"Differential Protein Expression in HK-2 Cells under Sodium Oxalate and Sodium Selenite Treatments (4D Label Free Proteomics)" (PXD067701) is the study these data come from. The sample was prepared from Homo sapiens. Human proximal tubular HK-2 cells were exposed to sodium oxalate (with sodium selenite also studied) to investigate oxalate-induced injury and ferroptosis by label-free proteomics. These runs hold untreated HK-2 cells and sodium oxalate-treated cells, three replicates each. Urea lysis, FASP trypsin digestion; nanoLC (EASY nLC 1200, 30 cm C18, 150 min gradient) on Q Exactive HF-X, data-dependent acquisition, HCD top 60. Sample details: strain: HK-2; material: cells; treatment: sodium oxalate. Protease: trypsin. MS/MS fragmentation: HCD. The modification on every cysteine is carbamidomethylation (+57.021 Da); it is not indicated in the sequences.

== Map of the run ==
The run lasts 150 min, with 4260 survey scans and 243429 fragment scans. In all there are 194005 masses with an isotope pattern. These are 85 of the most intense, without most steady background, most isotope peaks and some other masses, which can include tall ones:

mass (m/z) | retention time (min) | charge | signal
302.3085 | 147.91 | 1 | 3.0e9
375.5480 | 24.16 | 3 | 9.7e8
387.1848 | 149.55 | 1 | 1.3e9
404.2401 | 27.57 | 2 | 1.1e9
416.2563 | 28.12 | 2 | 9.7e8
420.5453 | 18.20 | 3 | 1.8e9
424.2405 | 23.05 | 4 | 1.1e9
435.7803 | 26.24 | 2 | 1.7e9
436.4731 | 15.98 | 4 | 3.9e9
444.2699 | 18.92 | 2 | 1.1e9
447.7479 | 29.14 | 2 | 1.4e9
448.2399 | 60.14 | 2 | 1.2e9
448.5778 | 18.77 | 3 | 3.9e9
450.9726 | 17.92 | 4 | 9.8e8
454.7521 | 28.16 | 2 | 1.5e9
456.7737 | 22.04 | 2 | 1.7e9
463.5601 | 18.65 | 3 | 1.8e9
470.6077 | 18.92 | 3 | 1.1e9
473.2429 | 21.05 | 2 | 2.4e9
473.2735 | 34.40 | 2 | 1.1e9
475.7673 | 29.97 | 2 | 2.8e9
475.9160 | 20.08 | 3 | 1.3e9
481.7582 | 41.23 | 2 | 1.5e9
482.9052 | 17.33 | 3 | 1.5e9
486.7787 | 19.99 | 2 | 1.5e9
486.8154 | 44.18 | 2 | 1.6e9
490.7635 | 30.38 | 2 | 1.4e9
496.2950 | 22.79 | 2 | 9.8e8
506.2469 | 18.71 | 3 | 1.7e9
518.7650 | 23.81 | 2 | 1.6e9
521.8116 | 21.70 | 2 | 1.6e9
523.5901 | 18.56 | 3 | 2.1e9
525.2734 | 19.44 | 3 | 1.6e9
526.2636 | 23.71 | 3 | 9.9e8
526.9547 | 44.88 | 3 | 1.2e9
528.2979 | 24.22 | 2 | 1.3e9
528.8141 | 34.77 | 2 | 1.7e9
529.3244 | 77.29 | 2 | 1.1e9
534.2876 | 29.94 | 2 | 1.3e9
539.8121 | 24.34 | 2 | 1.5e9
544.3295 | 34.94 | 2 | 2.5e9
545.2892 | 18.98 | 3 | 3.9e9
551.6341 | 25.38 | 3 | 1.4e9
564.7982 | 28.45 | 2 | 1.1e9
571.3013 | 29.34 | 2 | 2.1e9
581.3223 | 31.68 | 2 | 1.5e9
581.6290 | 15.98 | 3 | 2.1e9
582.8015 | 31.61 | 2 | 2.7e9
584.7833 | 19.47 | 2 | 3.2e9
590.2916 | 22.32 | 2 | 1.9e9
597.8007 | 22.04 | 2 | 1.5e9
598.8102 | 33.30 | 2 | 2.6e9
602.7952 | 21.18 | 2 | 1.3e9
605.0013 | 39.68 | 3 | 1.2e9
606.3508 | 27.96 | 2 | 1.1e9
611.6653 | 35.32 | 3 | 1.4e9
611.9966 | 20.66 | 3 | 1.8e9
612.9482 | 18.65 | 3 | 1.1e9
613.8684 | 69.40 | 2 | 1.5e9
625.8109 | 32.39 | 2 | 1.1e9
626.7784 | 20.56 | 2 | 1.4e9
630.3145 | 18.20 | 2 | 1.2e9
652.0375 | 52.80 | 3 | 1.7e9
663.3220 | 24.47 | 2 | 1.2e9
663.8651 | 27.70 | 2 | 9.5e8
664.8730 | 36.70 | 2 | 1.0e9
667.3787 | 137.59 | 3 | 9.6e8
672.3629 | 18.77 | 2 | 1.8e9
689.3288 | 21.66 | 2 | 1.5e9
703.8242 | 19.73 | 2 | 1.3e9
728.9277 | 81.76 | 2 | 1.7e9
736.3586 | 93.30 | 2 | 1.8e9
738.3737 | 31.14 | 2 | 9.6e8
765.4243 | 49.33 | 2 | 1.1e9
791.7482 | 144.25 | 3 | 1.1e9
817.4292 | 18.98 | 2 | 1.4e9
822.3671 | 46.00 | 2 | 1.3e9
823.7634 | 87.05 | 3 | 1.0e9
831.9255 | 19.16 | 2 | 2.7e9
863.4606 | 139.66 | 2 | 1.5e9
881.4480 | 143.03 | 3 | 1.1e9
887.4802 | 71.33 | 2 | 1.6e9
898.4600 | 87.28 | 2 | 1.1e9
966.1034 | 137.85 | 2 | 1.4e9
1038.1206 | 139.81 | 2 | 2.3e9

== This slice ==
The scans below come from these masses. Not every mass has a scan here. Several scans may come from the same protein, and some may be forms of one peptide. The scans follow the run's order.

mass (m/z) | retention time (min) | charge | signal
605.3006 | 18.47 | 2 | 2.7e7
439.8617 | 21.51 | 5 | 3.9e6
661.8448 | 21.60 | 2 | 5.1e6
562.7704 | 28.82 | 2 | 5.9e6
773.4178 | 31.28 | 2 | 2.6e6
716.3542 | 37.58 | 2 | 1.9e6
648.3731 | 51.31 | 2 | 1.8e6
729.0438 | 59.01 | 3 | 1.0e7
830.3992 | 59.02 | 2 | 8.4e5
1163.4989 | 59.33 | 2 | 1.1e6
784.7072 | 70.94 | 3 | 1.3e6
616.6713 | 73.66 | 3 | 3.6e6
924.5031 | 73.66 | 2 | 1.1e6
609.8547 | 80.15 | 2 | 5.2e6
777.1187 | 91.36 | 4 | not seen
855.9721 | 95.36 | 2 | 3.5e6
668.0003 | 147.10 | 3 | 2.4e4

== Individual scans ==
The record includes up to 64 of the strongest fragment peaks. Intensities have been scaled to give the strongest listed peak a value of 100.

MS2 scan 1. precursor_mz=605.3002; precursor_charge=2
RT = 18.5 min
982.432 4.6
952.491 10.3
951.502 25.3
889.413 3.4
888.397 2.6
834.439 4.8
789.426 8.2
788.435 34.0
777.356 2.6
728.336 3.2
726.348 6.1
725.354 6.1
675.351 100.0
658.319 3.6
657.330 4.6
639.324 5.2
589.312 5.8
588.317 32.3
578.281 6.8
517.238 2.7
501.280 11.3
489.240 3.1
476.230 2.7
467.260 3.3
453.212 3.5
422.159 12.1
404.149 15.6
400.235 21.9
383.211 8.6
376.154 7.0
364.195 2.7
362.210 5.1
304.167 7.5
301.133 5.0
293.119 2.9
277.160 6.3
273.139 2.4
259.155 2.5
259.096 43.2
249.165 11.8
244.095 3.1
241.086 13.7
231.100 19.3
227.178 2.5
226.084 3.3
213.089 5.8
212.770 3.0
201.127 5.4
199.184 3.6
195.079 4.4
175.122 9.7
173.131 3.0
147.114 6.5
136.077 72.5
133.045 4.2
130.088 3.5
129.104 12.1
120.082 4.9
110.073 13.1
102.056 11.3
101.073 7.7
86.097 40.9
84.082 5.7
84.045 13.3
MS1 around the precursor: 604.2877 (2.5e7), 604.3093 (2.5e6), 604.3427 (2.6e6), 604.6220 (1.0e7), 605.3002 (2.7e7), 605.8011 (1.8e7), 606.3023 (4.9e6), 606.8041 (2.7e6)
Interpreted peaks: 675.351 is y6+; 136.077 is imm(Y); 259.096 is b2+; 86.097 is imm(L/I); 788.435 is y7+; 588.317 is y5+; 951.502 is y8+; 400.235 is y3+; 231.100 is a2+; 404.149 is b3-H2O+; 241.086 is b2-H2O+; 84.045 is imm(E-H2O); 422.159 is b3+; 249.165 is YL-CO internal; 102.056 is a1+; 501.280 is y4+; 175.122 is y1+; 383.211 is y3-NH3+; 101.073 is imm(Q); 277.160 is YL internal; 201.127 is LS internal; 658.319 is y6-NH3+; 173.131 is LS-CO internal; 293.119 is EY internal; 517.238 is b4-H2O+
What it could be:
1) EEYLSSTPQR 99%

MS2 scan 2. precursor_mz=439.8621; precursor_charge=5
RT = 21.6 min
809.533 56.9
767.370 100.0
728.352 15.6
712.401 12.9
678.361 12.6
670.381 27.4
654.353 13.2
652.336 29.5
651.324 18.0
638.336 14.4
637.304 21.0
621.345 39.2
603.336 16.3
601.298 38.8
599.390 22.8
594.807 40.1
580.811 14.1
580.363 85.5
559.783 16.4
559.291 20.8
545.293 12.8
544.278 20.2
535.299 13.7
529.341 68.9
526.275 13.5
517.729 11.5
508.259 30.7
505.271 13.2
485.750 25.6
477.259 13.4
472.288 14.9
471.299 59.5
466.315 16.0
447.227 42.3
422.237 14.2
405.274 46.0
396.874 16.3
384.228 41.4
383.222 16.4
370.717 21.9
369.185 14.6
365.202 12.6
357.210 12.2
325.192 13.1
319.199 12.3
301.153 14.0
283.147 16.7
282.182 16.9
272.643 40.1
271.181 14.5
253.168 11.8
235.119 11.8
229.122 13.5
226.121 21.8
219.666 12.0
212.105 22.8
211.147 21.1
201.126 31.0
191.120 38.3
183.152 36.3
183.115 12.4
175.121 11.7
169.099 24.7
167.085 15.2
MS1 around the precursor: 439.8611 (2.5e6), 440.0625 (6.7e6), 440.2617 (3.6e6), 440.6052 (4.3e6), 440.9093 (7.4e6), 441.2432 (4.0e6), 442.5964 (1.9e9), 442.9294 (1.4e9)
Interpreted peaks: 471.299 is y4+; 809.533 is y7+; 405.274 is y7++; 594.807 is b11++; 191.120 is a2+; 599.390 is y5+; 396.874 is b11+++; 526.275 is b10++; 357.210 is y3-NH3+
What it could be:
1) AFNKPHLAN[Deamidated]GHVVPIKPQVK 50%
2) AFN[Deamidated]KPHLANGHVVPIKPQVK 10%
Too few site-determining ions to place the modification firmly.

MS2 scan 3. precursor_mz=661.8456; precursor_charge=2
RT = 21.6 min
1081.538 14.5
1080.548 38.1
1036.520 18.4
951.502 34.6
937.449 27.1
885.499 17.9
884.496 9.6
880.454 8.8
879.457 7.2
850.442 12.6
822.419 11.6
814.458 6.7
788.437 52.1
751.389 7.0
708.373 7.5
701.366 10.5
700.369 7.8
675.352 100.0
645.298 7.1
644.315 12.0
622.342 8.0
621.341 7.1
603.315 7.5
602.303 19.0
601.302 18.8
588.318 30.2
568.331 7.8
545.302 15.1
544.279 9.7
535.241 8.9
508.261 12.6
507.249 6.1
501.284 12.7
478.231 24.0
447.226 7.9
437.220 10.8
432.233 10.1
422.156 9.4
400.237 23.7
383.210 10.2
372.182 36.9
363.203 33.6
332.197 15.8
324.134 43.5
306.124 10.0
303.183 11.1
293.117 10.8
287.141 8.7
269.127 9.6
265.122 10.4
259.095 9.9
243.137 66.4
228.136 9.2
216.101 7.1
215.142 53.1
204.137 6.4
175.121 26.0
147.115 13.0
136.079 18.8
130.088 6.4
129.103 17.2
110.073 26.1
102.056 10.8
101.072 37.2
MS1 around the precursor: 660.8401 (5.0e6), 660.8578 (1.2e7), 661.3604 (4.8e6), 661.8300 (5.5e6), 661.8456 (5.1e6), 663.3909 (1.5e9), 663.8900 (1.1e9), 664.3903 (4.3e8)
Against scan 1, this peptide measures about 113.09 Da heavier. Recurring here: scan 1's y1+, y3+, y4+, y5+, y6+, y7+ and y8+. Moved by the same mass: that scan's b2+ to 372.182 (b3+ here).
Interpreted peaks: 675.352 is y6+; 243.137 is b2+; 215.142 is a2+; 788.437 is y7+; 1080.548 is y9+; 101.072 is imm(Q); 372.182 is b3+; 951.502 is y8+; 588.318 is y5+; 175.121 is y1+; 400.237 is y3+; 136.079 is imm(Y); 501.284 is y4+; 303.183 is y2+; 102.056 is imm(E); 293.117 is EY internal; 265.122 is EY-CO internal; 383.210 is y3-NH3+; 259.095 is EE internal
What it could be:
1) LEEYLSSTPQR 99%

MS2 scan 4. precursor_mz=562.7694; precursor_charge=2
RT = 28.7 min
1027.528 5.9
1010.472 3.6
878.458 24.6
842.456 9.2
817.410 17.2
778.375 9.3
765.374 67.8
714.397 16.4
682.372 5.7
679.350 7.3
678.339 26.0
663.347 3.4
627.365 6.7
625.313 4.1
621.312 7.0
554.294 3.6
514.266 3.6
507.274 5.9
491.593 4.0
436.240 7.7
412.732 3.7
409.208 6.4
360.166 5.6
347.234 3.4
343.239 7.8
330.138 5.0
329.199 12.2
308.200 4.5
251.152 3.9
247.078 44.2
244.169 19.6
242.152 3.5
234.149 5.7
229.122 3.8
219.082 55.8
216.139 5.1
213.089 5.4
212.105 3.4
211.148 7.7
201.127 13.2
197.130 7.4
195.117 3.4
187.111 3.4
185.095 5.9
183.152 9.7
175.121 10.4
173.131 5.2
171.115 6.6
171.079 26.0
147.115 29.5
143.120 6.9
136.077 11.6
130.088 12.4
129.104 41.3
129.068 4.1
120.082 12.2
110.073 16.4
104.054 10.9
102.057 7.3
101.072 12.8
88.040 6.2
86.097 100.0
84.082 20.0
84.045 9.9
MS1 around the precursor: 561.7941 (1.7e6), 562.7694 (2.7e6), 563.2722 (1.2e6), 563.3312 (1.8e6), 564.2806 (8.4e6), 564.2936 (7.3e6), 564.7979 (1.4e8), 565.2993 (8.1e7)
Interpreted peaks: 86.097 is imm(L/I); 765.374 is y8+; 219.082 is a2+; 247.078 is b2+; 678.339 is y7+; 878.458 is y9+; 201.127 is LS internal; 101.072 is AG-CO internal; 120.082 is imm(F); 104.054 is imm(M); 175.121 is y1+; 436.240 is y4+; 621.312 is y6+; 88.040 is a1+; 507.274 is y5+; 360.166 is b3+; 173.131 is LS-CO internal; 129.068 is AG internal
What it could be:
1) DMLSGNAGGFR 99%

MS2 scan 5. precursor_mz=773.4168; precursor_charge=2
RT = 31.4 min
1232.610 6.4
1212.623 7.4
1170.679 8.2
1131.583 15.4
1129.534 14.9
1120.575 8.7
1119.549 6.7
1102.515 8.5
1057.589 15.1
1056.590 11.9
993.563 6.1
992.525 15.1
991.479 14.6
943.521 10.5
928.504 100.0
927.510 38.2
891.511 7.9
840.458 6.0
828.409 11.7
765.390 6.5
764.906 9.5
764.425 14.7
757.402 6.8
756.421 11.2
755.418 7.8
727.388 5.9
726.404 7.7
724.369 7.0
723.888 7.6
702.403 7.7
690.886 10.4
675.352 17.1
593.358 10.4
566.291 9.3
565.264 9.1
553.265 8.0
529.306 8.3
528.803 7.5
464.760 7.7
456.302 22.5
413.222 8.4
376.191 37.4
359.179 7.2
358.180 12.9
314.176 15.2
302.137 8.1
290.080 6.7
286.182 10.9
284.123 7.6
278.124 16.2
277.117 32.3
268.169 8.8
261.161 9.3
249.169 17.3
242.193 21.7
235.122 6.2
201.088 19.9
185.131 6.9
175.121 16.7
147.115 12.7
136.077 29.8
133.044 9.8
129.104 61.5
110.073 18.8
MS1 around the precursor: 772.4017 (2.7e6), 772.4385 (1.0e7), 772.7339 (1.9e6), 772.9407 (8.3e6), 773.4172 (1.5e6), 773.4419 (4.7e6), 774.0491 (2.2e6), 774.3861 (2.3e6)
Interpreted peaks: 129.104 is y1-H2O+; 136.077 is imm(Y); 110.073 is imm(H); 675.352 is y11++; 147.115 is y1+; 764.906 is parent-NH3++; 261.161 is y2+; 553.265 is y4+; 723.888 is y12++; 1212.623 is y10+; 993.563 is b9+
What it could be:
1) VPHNYGLVLYENK 75%

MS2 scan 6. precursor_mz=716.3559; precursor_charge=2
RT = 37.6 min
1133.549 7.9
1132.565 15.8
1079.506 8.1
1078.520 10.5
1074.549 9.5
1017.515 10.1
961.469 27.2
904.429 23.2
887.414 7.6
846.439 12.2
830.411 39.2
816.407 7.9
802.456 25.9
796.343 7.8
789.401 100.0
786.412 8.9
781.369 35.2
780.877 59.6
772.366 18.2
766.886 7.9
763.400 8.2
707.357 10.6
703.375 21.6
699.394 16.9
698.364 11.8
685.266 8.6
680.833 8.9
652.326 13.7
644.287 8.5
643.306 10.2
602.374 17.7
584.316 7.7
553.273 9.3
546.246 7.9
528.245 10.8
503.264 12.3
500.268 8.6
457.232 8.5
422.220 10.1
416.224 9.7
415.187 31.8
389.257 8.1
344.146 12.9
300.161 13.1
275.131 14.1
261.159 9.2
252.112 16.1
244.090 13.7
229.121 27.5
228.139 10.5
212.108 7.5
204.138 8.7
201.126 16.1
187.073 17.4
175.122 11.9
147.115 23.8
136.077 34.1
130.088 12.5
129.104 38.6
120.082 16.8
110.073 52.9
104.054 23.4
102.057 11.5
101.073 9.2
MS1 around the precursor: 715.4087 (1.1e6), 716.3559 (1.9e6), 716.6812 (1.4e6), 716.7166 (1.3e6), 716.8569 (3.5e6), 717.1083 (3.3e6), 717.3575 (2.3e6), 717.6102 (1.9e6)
Interpreted peaks: 789.401 is y7+; 129.104 is y1-H2O+; 415.187 is b4+; 147.115 is y1+; 904.429 is y8+; 187.073 is b2+; 300.161 is b3+; 130.088 is y1-NH3+; 643.306 is b6+; 1017.515 is y9+; 261.159 is y2+; 680.833 is y12++; 457.232 is DIDL internal
What it could be:
1) ADIDLDPGCTLNK 99%

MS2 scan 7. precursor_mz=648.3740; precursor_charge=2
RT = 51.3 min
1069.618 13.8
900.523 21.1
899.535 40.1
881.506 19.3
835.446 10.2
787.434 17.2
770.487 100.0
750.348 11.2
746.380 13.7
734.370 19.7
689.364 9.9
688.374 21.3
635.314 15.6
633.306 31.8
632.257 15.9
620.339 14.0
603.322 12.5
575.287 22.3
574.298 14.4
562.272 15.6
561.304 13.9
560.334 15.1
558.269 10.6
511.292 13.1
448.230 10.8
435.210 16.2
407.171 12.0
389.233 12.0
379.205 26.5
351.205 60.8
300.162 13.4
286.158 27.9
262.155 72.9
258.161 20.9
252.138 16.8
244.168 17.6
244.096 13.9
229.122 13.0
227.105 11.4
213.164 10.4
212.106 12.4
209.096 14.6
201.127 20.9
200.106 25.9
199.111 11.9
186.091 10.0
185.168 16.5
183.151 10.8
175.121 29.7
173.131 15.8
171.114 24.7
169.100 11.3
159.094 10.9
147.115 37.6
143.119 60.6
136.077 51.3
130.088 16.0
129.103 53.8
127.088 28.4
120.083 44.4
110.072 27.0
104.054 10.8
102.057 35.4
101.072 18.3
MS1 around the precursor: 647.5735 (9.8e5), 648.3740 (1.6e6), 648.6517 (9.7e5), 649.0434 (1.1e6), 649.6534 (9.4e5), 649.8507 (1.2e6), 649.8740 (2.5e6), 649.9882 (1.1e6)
Interpreted peaks: 770.487 is y7+; 129.103 is y1-H2O+; 899.535 is y8+; 147.115 is y1+; 102.057 is a1+; 379.205 is b4-H2O+; 881.506 is y8-H2O+; 101.072 is imm(Q); 130.088 is y1-NH3+; 560.334 is y5+; 209.096 is b2-H2O+; 1069.618 is y10+; 511.292 is PLTQA internal; 199.111 is a2+; 227.105 is b2+
What it could be:
1) EPAVEPLTQALK 70%

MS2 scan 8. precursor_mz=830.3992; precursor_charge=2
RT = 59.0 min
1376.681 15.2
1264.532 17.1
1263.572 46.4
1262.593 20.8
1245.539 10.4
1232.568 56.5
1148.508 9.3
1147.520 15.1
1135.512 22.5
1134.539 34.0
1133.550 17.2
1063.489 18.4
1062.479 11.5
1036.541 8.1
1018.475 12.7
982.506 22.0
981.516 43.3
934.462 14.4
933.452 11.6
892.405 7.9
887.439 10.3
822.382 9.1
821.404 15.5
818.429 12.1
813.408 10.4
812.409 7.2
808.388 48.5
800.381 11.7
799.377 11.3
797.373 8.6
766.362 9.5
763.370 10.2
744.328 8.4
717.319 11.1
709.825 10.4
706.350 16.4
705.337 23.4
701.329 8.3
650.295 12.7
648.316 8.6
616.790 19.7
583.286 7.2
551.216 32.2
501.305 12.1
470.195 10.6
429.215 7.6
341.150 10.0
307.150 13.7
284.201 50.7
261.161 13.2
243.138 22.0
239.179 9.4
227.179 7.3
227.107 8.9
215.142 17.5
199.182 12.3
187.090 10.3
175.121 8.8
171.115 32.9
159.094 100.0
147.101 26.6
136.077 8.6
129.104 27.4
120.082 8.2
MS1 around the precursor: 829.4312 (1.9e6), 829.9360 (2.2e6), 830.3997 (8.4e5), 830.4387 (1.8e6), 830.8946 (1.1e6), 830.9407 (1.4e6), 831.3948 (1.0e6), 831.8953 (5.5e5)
Interpreted peaks: 821.404 is parent-H2O++; 1147.520 is y9+; 1018.475 is y8+; 800.381 is y6+; 887.439 is y7+; 227.107 is b2+; 175.121 is y1+; 136.077 is imm(Y); 701.329 is y5+
What it could be:
1) PETGKEMSVYEAYR 90%

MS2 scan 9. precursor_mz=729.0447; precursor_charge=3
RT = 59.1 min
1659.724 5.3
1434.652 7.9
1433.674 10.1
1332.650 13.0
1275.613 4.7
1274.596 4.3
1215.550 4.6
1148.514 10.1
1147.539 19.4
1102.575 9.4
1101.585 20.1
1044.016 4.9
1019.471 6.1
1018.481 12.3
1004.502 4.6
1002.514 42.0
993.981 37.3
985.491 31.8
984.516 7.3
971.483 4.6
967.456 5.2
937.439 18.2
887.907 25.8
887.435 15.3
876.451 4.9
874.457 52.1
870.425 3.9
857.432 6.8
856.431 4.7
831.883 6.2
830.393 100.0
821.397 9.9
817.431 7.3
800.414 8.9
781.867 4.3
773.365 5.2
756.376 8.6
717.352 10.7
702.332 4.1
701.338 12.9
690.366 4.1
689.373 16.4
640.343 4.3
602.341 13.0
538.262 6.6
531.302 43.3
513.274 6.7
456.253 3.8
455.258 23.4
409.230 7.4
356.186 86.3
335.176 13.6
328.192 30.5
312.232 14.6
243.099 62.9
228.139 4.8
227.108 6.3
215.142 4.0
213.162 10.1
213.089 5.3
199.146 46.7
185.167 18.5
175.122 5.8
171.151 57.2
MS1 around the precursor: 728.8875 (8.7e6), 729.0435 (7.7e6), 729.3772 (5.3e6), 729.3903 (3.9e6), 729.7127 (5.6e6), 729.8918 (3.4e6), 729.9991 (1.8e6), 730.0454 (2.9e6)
Compared with scan 8, this peptide measures about 525.33 Da heavier. Recurring here: that scan's y1+, y5+, y7+, y8+ and y9+.
Interpreted peaks: 830.393 is y14++; 171.151 is a2+; 199.146 is b2+; 993.981 is y17++; 985.491 is y17-NH3++; 328.192 is IVD internal; 887.907 is y15++; 1147.539 is y9+; 937.439 is y16++; 887.435 is y7+; 312.232 is b3+; 1332.650 is y11+; 701.338 is y5+; 1018.481 is y8+; 717.352 is y12++; 1433.674 is y12+; 821.397 is y14-H2O++; 800.414 is y6+; 409.230 is y3+; 513.274 is PETGK internal; 538.262 is y4+; 175.122 is y1+; 773.365 is y13-NH3++; 1275.613 is y10+; 781.867 is y13++
What it could be:
1) VVIVDPETGKEMSVYEAYR 99%

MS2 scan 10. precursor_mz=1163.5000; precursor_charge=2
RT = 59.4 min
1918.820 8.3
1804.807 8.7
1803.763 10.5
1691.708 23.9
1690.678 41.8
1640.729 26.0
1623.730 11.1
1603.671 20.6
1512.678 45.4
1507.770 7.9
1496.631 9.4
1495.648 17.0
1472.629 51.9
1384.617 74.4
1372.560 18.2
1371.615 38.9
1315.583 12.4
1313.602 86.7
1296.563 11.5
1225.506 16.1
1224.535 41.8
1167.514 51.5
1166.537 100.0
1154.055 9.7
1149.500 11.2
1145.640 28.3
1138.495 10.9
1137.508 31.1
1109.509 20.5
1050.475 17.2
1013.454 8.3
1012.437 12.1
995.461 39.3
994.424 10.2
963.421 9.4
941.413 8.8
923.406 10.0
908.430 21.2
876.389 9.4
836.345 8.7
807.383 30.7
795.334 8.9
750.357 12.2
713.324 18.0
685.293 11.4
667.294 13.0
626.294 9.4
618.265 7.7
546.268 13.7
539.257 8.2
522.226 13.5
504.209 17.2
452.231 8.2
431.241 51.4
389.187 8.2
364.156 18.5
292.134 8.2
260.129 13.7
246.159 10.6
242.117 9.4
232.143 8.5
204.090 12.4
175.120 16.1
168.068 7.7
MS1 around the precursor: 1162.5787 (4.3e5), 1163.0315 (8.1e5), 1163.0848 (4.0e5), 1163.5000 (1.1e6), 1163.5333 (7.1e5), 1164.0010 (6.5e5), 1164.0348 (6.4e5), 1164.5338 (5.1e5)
Interpreted peaks: 1472.629 is y14+; 1224.535 is y12+; 1690.678 is y16+; 1603.671 is y15+; 713.324 is y7+; 175.120 is y1+; 260.129 is a3+; 522.226 is y5-NH3+; 876.389 is y8+; 963.421 is y9+; 626.294 is y6+; 232.143 is y2+; 452.231 is y4+; 539.257 is y5+
What it could be:
1) DATGSGFSMTFSSSSYSSSGYGR 99%

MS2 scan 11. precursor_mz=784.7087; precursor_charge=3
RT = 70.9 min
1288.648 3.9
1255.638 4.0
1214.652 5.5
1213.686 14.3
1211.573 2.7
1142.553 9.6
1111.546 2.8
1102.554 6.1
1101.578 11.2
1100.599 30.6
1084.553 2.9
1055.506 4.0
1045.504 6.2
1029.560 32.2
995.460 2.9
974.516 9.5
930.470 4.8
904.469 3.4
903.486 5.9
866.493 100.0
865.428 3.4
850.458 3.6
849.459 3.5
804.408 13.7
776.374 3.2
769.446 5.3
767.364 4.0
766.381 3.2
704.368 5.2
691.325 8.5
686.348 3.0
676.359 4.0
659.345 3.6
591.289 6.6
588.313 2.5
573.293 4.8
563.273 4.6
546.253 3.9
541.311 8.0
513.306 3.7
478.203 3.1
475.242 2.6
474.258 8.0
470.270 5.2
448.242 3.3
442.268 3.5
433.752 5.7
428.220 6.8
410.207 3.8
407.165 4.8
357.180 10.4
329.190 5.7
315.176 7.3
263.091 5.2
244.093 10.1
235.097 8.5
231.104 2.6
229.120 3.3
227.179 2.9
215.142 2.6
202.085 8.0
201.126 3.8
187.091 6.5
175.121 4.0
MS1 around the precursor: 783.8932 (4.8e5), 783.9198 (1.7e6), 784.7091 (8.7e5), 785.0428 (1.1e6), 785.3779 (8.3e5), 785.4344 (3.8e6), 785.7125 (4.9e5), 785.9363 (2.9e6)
Interpreted peaks: 804.408 is y6+; 974.516 is y8+; 235.097 is a2+; 691.325 is y5+; 1045.504 is y17++; 1102.554 is y9+; 903.486 is y7+; 263.091 is b2+; 930.470 is y15++; 563.273 is y4+; 175.121 is y1+; 1288.648 is y10+; 448.242 is y3+; 766.381 is y12++; 1084.553 is y9-H2O+
What it could be:
1) MMTEAEQDKWQAVLQDCIR 99%

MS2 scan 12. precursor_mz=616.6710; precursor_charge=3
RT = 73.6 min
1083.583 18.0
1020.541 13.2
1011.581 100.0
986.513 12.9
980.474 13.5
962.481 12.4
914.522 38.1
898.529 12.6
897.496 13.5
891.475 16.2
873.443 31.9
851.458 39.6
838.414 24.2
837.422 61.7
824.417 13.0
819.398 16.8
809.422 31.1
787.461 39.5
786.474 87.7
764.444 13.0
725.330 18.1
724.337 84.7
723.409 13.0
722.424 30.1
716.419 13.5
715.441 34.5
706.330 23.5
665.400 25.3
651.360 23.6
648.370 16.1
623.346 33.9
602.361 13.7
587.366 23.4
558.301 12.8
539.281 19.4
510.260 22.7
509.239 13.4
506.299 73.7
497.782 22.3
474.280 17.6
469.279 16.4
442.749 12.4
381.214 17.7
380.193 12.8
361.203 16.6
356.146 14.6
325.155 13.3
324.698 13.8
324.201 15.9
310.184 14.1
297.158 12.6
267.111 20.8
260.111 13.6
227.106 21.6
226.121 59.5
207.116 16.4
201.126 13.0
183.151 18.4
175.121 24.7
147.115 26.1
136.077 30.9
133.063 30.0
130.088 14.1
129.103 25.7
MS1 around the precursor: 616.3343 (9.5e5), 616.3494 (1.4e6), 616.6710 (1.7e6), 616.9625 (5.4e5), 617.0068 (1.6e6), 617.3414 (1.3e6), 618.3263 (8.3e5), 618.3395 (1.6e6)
Interpreted peaks: 1011.581 is y8+; 786.474 is y6+; 724.337 is b7+; 506.299 is y8++; 837.422 is b8+; 914.522 is y7+; 715.441 is y5+; 809.422 is a8+; 175.121 is y1+; 706.330 is b7-H2O+; 587.366 is y4+; 497.782 is y8-NH3++; 267.111 is b2+; 474.280 is y3+; 819.398 is b8-H2O+; 361.203 is y2+; 897.496 is y7-NH3+; 509.239 is b4+; 325.155 is b6-H2O++; 380.193 is b3+; 297.158 is PQA internal
What it could be:
1) HEIEGTGLPQAQLLWR 99%

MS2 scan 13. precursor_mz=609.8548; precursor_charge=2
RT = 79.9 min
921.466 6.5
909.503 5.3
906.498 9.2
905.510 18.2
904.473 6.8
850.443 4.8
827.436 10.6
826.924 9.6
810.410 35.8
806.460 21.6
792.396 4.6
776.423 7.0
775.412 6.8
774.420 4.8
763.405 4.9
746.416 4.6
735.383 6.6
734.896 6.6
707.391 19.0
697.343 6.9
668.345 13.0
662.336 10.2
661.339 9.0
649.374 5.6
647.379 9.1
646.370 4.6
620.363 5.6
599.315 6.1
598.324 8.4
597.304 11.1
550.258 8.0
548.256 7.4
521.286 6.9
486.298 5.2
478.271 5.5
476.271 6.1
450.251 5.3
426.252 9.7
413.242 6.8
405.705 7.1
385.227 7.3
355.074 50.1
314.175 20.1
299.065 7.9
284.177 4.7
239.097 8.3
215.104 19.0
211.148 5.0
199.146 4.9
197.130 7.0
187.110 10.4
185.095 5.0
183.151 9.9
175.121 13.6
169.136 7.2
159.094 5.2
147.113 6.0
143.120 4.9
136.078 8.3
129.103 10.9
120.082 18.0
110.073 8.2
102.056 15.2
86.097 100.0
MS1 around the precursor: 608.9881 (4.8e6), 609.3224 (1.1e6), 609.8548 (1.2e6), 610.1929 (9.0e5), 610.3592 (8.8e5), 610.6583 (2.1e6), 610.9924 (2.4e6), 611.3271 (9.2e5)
Interpreted peaks: 806.460 is y8+; 314.175 is b3+; 707.391 is y7+; 215.104 is b2+; 905.510 is y9+; 120.082 is imm(F); 175.121 is y1+; 187.110 is a2+; 521.286 is y5+; 413.242 is b4+; 620.363 is y6+; 450.251 is y4+
What it could be:
1) DVVVVSVAGAFR 99%

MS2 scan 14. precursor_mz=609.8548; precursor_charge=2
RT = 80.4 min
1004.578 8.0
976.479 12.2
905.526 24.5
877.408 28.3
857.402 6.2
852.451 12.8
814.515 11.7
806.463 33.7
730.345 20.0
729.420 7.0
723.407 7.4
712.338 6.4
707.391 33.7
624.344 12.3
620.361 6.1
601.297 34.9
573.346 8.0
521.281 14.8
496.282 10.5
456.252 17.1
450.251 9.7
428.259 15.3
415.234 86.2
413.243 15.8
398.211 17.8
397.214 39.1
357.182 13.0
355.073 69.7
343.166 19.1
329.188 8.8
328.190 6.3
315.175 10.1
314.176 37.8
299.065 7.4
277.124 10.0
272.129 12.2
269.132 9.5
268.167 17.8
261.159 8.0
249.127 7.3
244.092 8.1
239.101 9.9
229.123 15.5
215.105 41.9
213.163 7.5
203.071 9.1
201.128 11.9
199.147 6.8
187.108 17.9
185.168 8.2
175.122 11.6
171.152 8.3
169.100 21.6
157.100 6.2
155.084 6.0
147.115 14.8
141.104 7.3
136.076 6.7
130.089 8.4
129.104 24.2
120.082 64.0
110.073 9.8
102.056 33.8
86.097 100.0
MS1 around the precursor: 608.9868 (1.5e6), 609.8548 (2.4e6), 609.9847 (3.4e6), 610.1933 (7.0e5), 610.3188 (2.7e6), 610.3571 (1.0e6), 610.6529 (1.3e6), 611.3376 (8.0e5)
Same precursor as scan 13 and at about the same time. The peaks in common include scan 13's b4+, y1+, y4+, y5+, y6+, y7+, y8+ and y9+.
Interpreted peaks: 120.082 is imm(F); 215.105 is b2+; 314.176 is b3+; 806.463 is y8+; 707.391 is y7+; 905.526 is y9+; 187.108 is a2+; 413.243 is b4+; 521.281 is y5+; 175.122 is y1+; 450.251 is y4+; 1004.578 is y10+; 620.361 is y6+
What it could be:
1) DVVVVSVAGAFR 99%

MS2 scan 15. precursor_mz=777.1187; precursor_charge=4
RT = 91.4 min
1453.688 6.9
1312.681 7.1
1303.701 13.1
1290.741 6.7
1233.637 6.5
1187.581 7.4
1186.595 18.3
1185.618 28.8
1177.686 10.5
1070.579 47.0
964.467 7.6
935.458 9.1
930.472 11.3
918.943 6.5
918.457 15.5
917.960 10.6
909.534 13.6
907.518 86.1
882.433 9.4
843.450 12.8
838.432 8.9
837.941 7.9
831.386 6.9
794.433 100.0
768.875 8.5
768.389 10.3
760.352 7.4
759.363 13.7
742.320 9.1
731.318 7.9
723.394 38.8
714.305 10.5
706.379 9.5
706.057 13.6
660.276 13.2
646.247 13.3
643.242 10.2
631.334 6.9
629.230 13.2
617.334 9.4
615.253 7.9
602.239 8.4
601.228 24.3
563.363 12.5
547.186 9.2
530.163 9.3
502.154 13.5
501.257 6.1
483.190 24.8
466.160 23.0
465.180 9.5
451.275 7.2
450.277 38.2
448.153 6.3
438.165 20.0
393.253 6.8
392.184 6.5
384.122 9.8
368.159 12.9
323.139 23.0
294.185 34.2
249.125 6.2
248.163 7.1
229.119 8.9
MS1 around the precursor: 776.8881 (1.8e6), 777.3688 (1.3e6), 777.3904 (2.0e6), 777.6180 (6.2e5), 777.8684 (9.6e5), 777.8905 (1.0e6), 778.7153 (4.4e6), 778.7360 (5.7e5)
Interpreted peaks: 918.457 is y16++ isotope; 1303.701 is y11+; 843.450 is y7+; 930.472 is y8+; 917.960 is y16++; 229.119 is b2+; 837.941 is y15++; 392.184 is b3+; 501.257 is y4-NH3+
What it could be:
1) DIYYNNMEEVCGGEKPYLSPDILEEK 90%

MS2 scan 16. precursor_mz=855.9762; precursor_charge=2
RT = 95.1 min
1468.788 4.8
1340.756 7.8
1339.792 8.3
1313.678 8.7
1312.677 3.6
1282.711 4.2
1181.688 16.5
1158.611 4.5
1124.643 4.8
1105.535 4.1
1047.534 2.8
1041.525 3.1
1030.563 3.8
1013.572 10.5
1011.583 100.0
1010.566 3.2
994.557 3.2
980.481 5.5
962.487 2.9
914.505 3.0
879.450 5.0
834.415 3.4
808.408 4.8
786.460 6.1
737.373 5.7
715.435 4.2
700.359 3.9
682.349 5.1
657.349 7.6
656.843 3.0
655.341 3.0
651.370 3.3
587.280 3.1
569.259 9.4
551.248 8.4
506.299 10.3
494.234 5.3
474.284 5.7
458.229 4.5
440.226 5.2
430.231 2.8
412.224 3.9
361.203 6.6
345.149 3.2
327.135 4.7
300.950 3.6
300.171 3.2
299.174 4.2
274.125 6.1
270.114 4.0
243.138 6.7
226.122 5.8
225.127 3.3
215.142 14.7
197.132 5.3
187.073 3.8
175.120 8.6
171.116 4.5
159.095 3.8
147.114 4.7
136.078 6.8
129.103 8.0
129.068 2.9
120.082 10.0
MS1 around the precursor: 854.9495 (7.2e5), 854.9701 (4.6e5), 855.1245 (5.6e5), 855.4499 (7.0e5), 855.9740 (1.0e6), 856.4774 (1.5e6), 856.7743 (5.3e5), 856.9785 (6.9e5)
Compared with scan 12, this peptide measures about 137.05 Da lighter. Recurring here: that scan's y1+, y2+, y3+, y5+, y6+, y7+, y8+ and y8++. Moved by the same mass: that scan's b3+ to 243.138 (b2+ here), b7+ to 587.280 (b6+ here), b8+ to 700.359 (b7+ here).
Interpreted peaks: 1011.583 is y8+; 1181.688 is y10+; 215.142 is a2+; 506.299 is y8++; 569.259 is b6-H2O+; 175.120 is y1+; 243.138 is b2+; 361.203 is y2+; 786.460 is y6+; 226.122 is PQ internal; 474.284 is y3+; 682.349 is b7-H2O+; 1468.788 is y13+; 1124.643 is y9+; 171.116 is GL internal; 1282.711 is y11+; 715.435 is y5+; 700.359 is b7+; 159.095 is imm(W); 187.073 is EG internal; 225.127 is b2-H2O+; 994.557 is y8-NH3+; 300.171 is LW internal; 587.280 is b6+; 914.505 is y7+
What it could be:
1) EIEGTGLPQAQLLWR 99%

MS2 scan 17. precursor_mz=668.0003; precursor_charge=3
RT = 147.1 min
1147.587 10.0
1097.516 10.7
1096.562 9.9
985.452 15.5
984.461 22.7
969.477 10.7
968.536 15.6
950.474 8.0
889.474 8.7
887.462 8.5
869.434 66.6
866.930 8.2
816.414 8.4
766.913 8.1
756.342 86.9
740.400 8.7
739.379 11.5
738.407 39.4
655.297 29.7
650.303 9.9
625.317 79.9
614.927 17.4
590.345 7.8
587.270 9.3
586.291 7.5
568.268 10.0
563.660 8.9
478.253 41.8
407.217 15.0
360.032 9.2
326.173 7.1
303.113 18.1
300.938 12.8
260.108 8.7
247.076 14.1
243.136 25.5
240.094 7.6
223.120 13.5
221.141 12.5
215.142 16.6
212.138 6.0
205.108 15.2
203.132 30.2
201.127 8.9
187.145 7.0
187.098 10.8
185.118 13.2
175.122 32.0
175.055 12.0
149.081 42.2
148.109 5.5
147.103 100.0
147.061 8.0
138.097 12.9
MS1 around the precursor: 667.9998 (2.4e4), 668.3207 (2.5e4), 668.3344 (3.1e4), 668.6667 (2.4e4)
Interpreted peaks: 625.317 is y5+; 869.434 is y7+; 478.253 is y4+; 738.407 is y6+; 175.122 is y1+; 243.136 is b2+; 984.461 is y8+; 215.142 is a2+; 407.217 is y3+; 1097.516 is y9-H2O+; 887.462 is b8+
What it could be:
1) ELLETLGMMDMLFATMR 99%

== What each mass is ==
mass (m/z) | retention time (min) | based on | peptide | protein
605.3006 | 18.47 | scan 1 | EEYLSSTPQR | DAD1
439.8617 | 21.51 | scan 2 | AFNKPHLAN[Deamidated]GHVVPIKPQVK (uncertain) | MISP, if the peptide is right
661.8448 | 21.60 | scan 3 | LEEYLSSTPQR | DAD1
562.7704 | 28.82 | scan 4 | DMLSGNAGGFR | PLEC
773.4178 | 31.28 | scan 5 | VPHNYGLVLYENK (uncertain) | NIBAN2, if the peptide is right
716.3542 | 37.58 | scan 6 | ADIDLDPGCTLNK | TARS1
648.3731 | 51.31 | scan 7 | EPAVEPLTQALK (uncertain) | MCAT, if the peptide is right
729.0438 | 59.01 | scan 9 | VVIVDPETGKEMSVYEAYR | PLEC
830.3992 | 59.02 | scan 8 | PETGKEMSVYEAYR | PLEC
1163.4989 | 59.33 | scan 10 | DATGSGFSMTFSSSSYSSSGYGR | PLEC
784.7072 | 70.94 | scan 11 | MMTEAEQDKWQAVLQDCIR | NIBAN2
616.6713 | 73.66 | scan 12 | HEIEGTGLPQAQLLWR | NIBAN2
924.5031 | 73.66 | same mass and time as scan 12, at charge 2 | HEIEGTGLPQAQLLWR | NIBAN2
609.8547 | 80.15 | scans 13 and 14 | DVVVVSVAGAFR | ATL3
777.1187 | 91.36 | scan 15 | DIYYNNMEEVCGGEKPYLSPDILEEK | ATL3
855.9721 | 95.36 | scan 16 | EIEGTGLPQAQLLWR | NIBAN2
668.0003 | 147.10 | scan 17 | ELLETLGMMDMLFATMR | UTP15

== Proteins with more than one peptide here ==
- Scans 1 and 3: 2 peptides of Dolichyl-diphosphooligosaccharide--protein glycosyltransferase subunit DAD1 (DAD1, P61803). These scans cover residues 13-23 of its 113 residues.
- Scans 4, 8, 9 and 10: 4 peptides of Plectin (PLEC, Q15149). These scans cover residues 4278-4296, 4371-4381 and 4644-4666 of its 4684 residues.
- Scans 11, 12 and 16: 3 peptides of Protein Niban 2 (NIBAN2, Q96TA1). These scans cover residues 46-61 and 174-192 of its 746 residues. Scan 5 may belong here too.
- Scans 13, 14 and 15: 2 peptides of Atlastin-3 (ATL3, Q6DD88). These scans cover residues 59-70 and 361-386 of its 541 residues.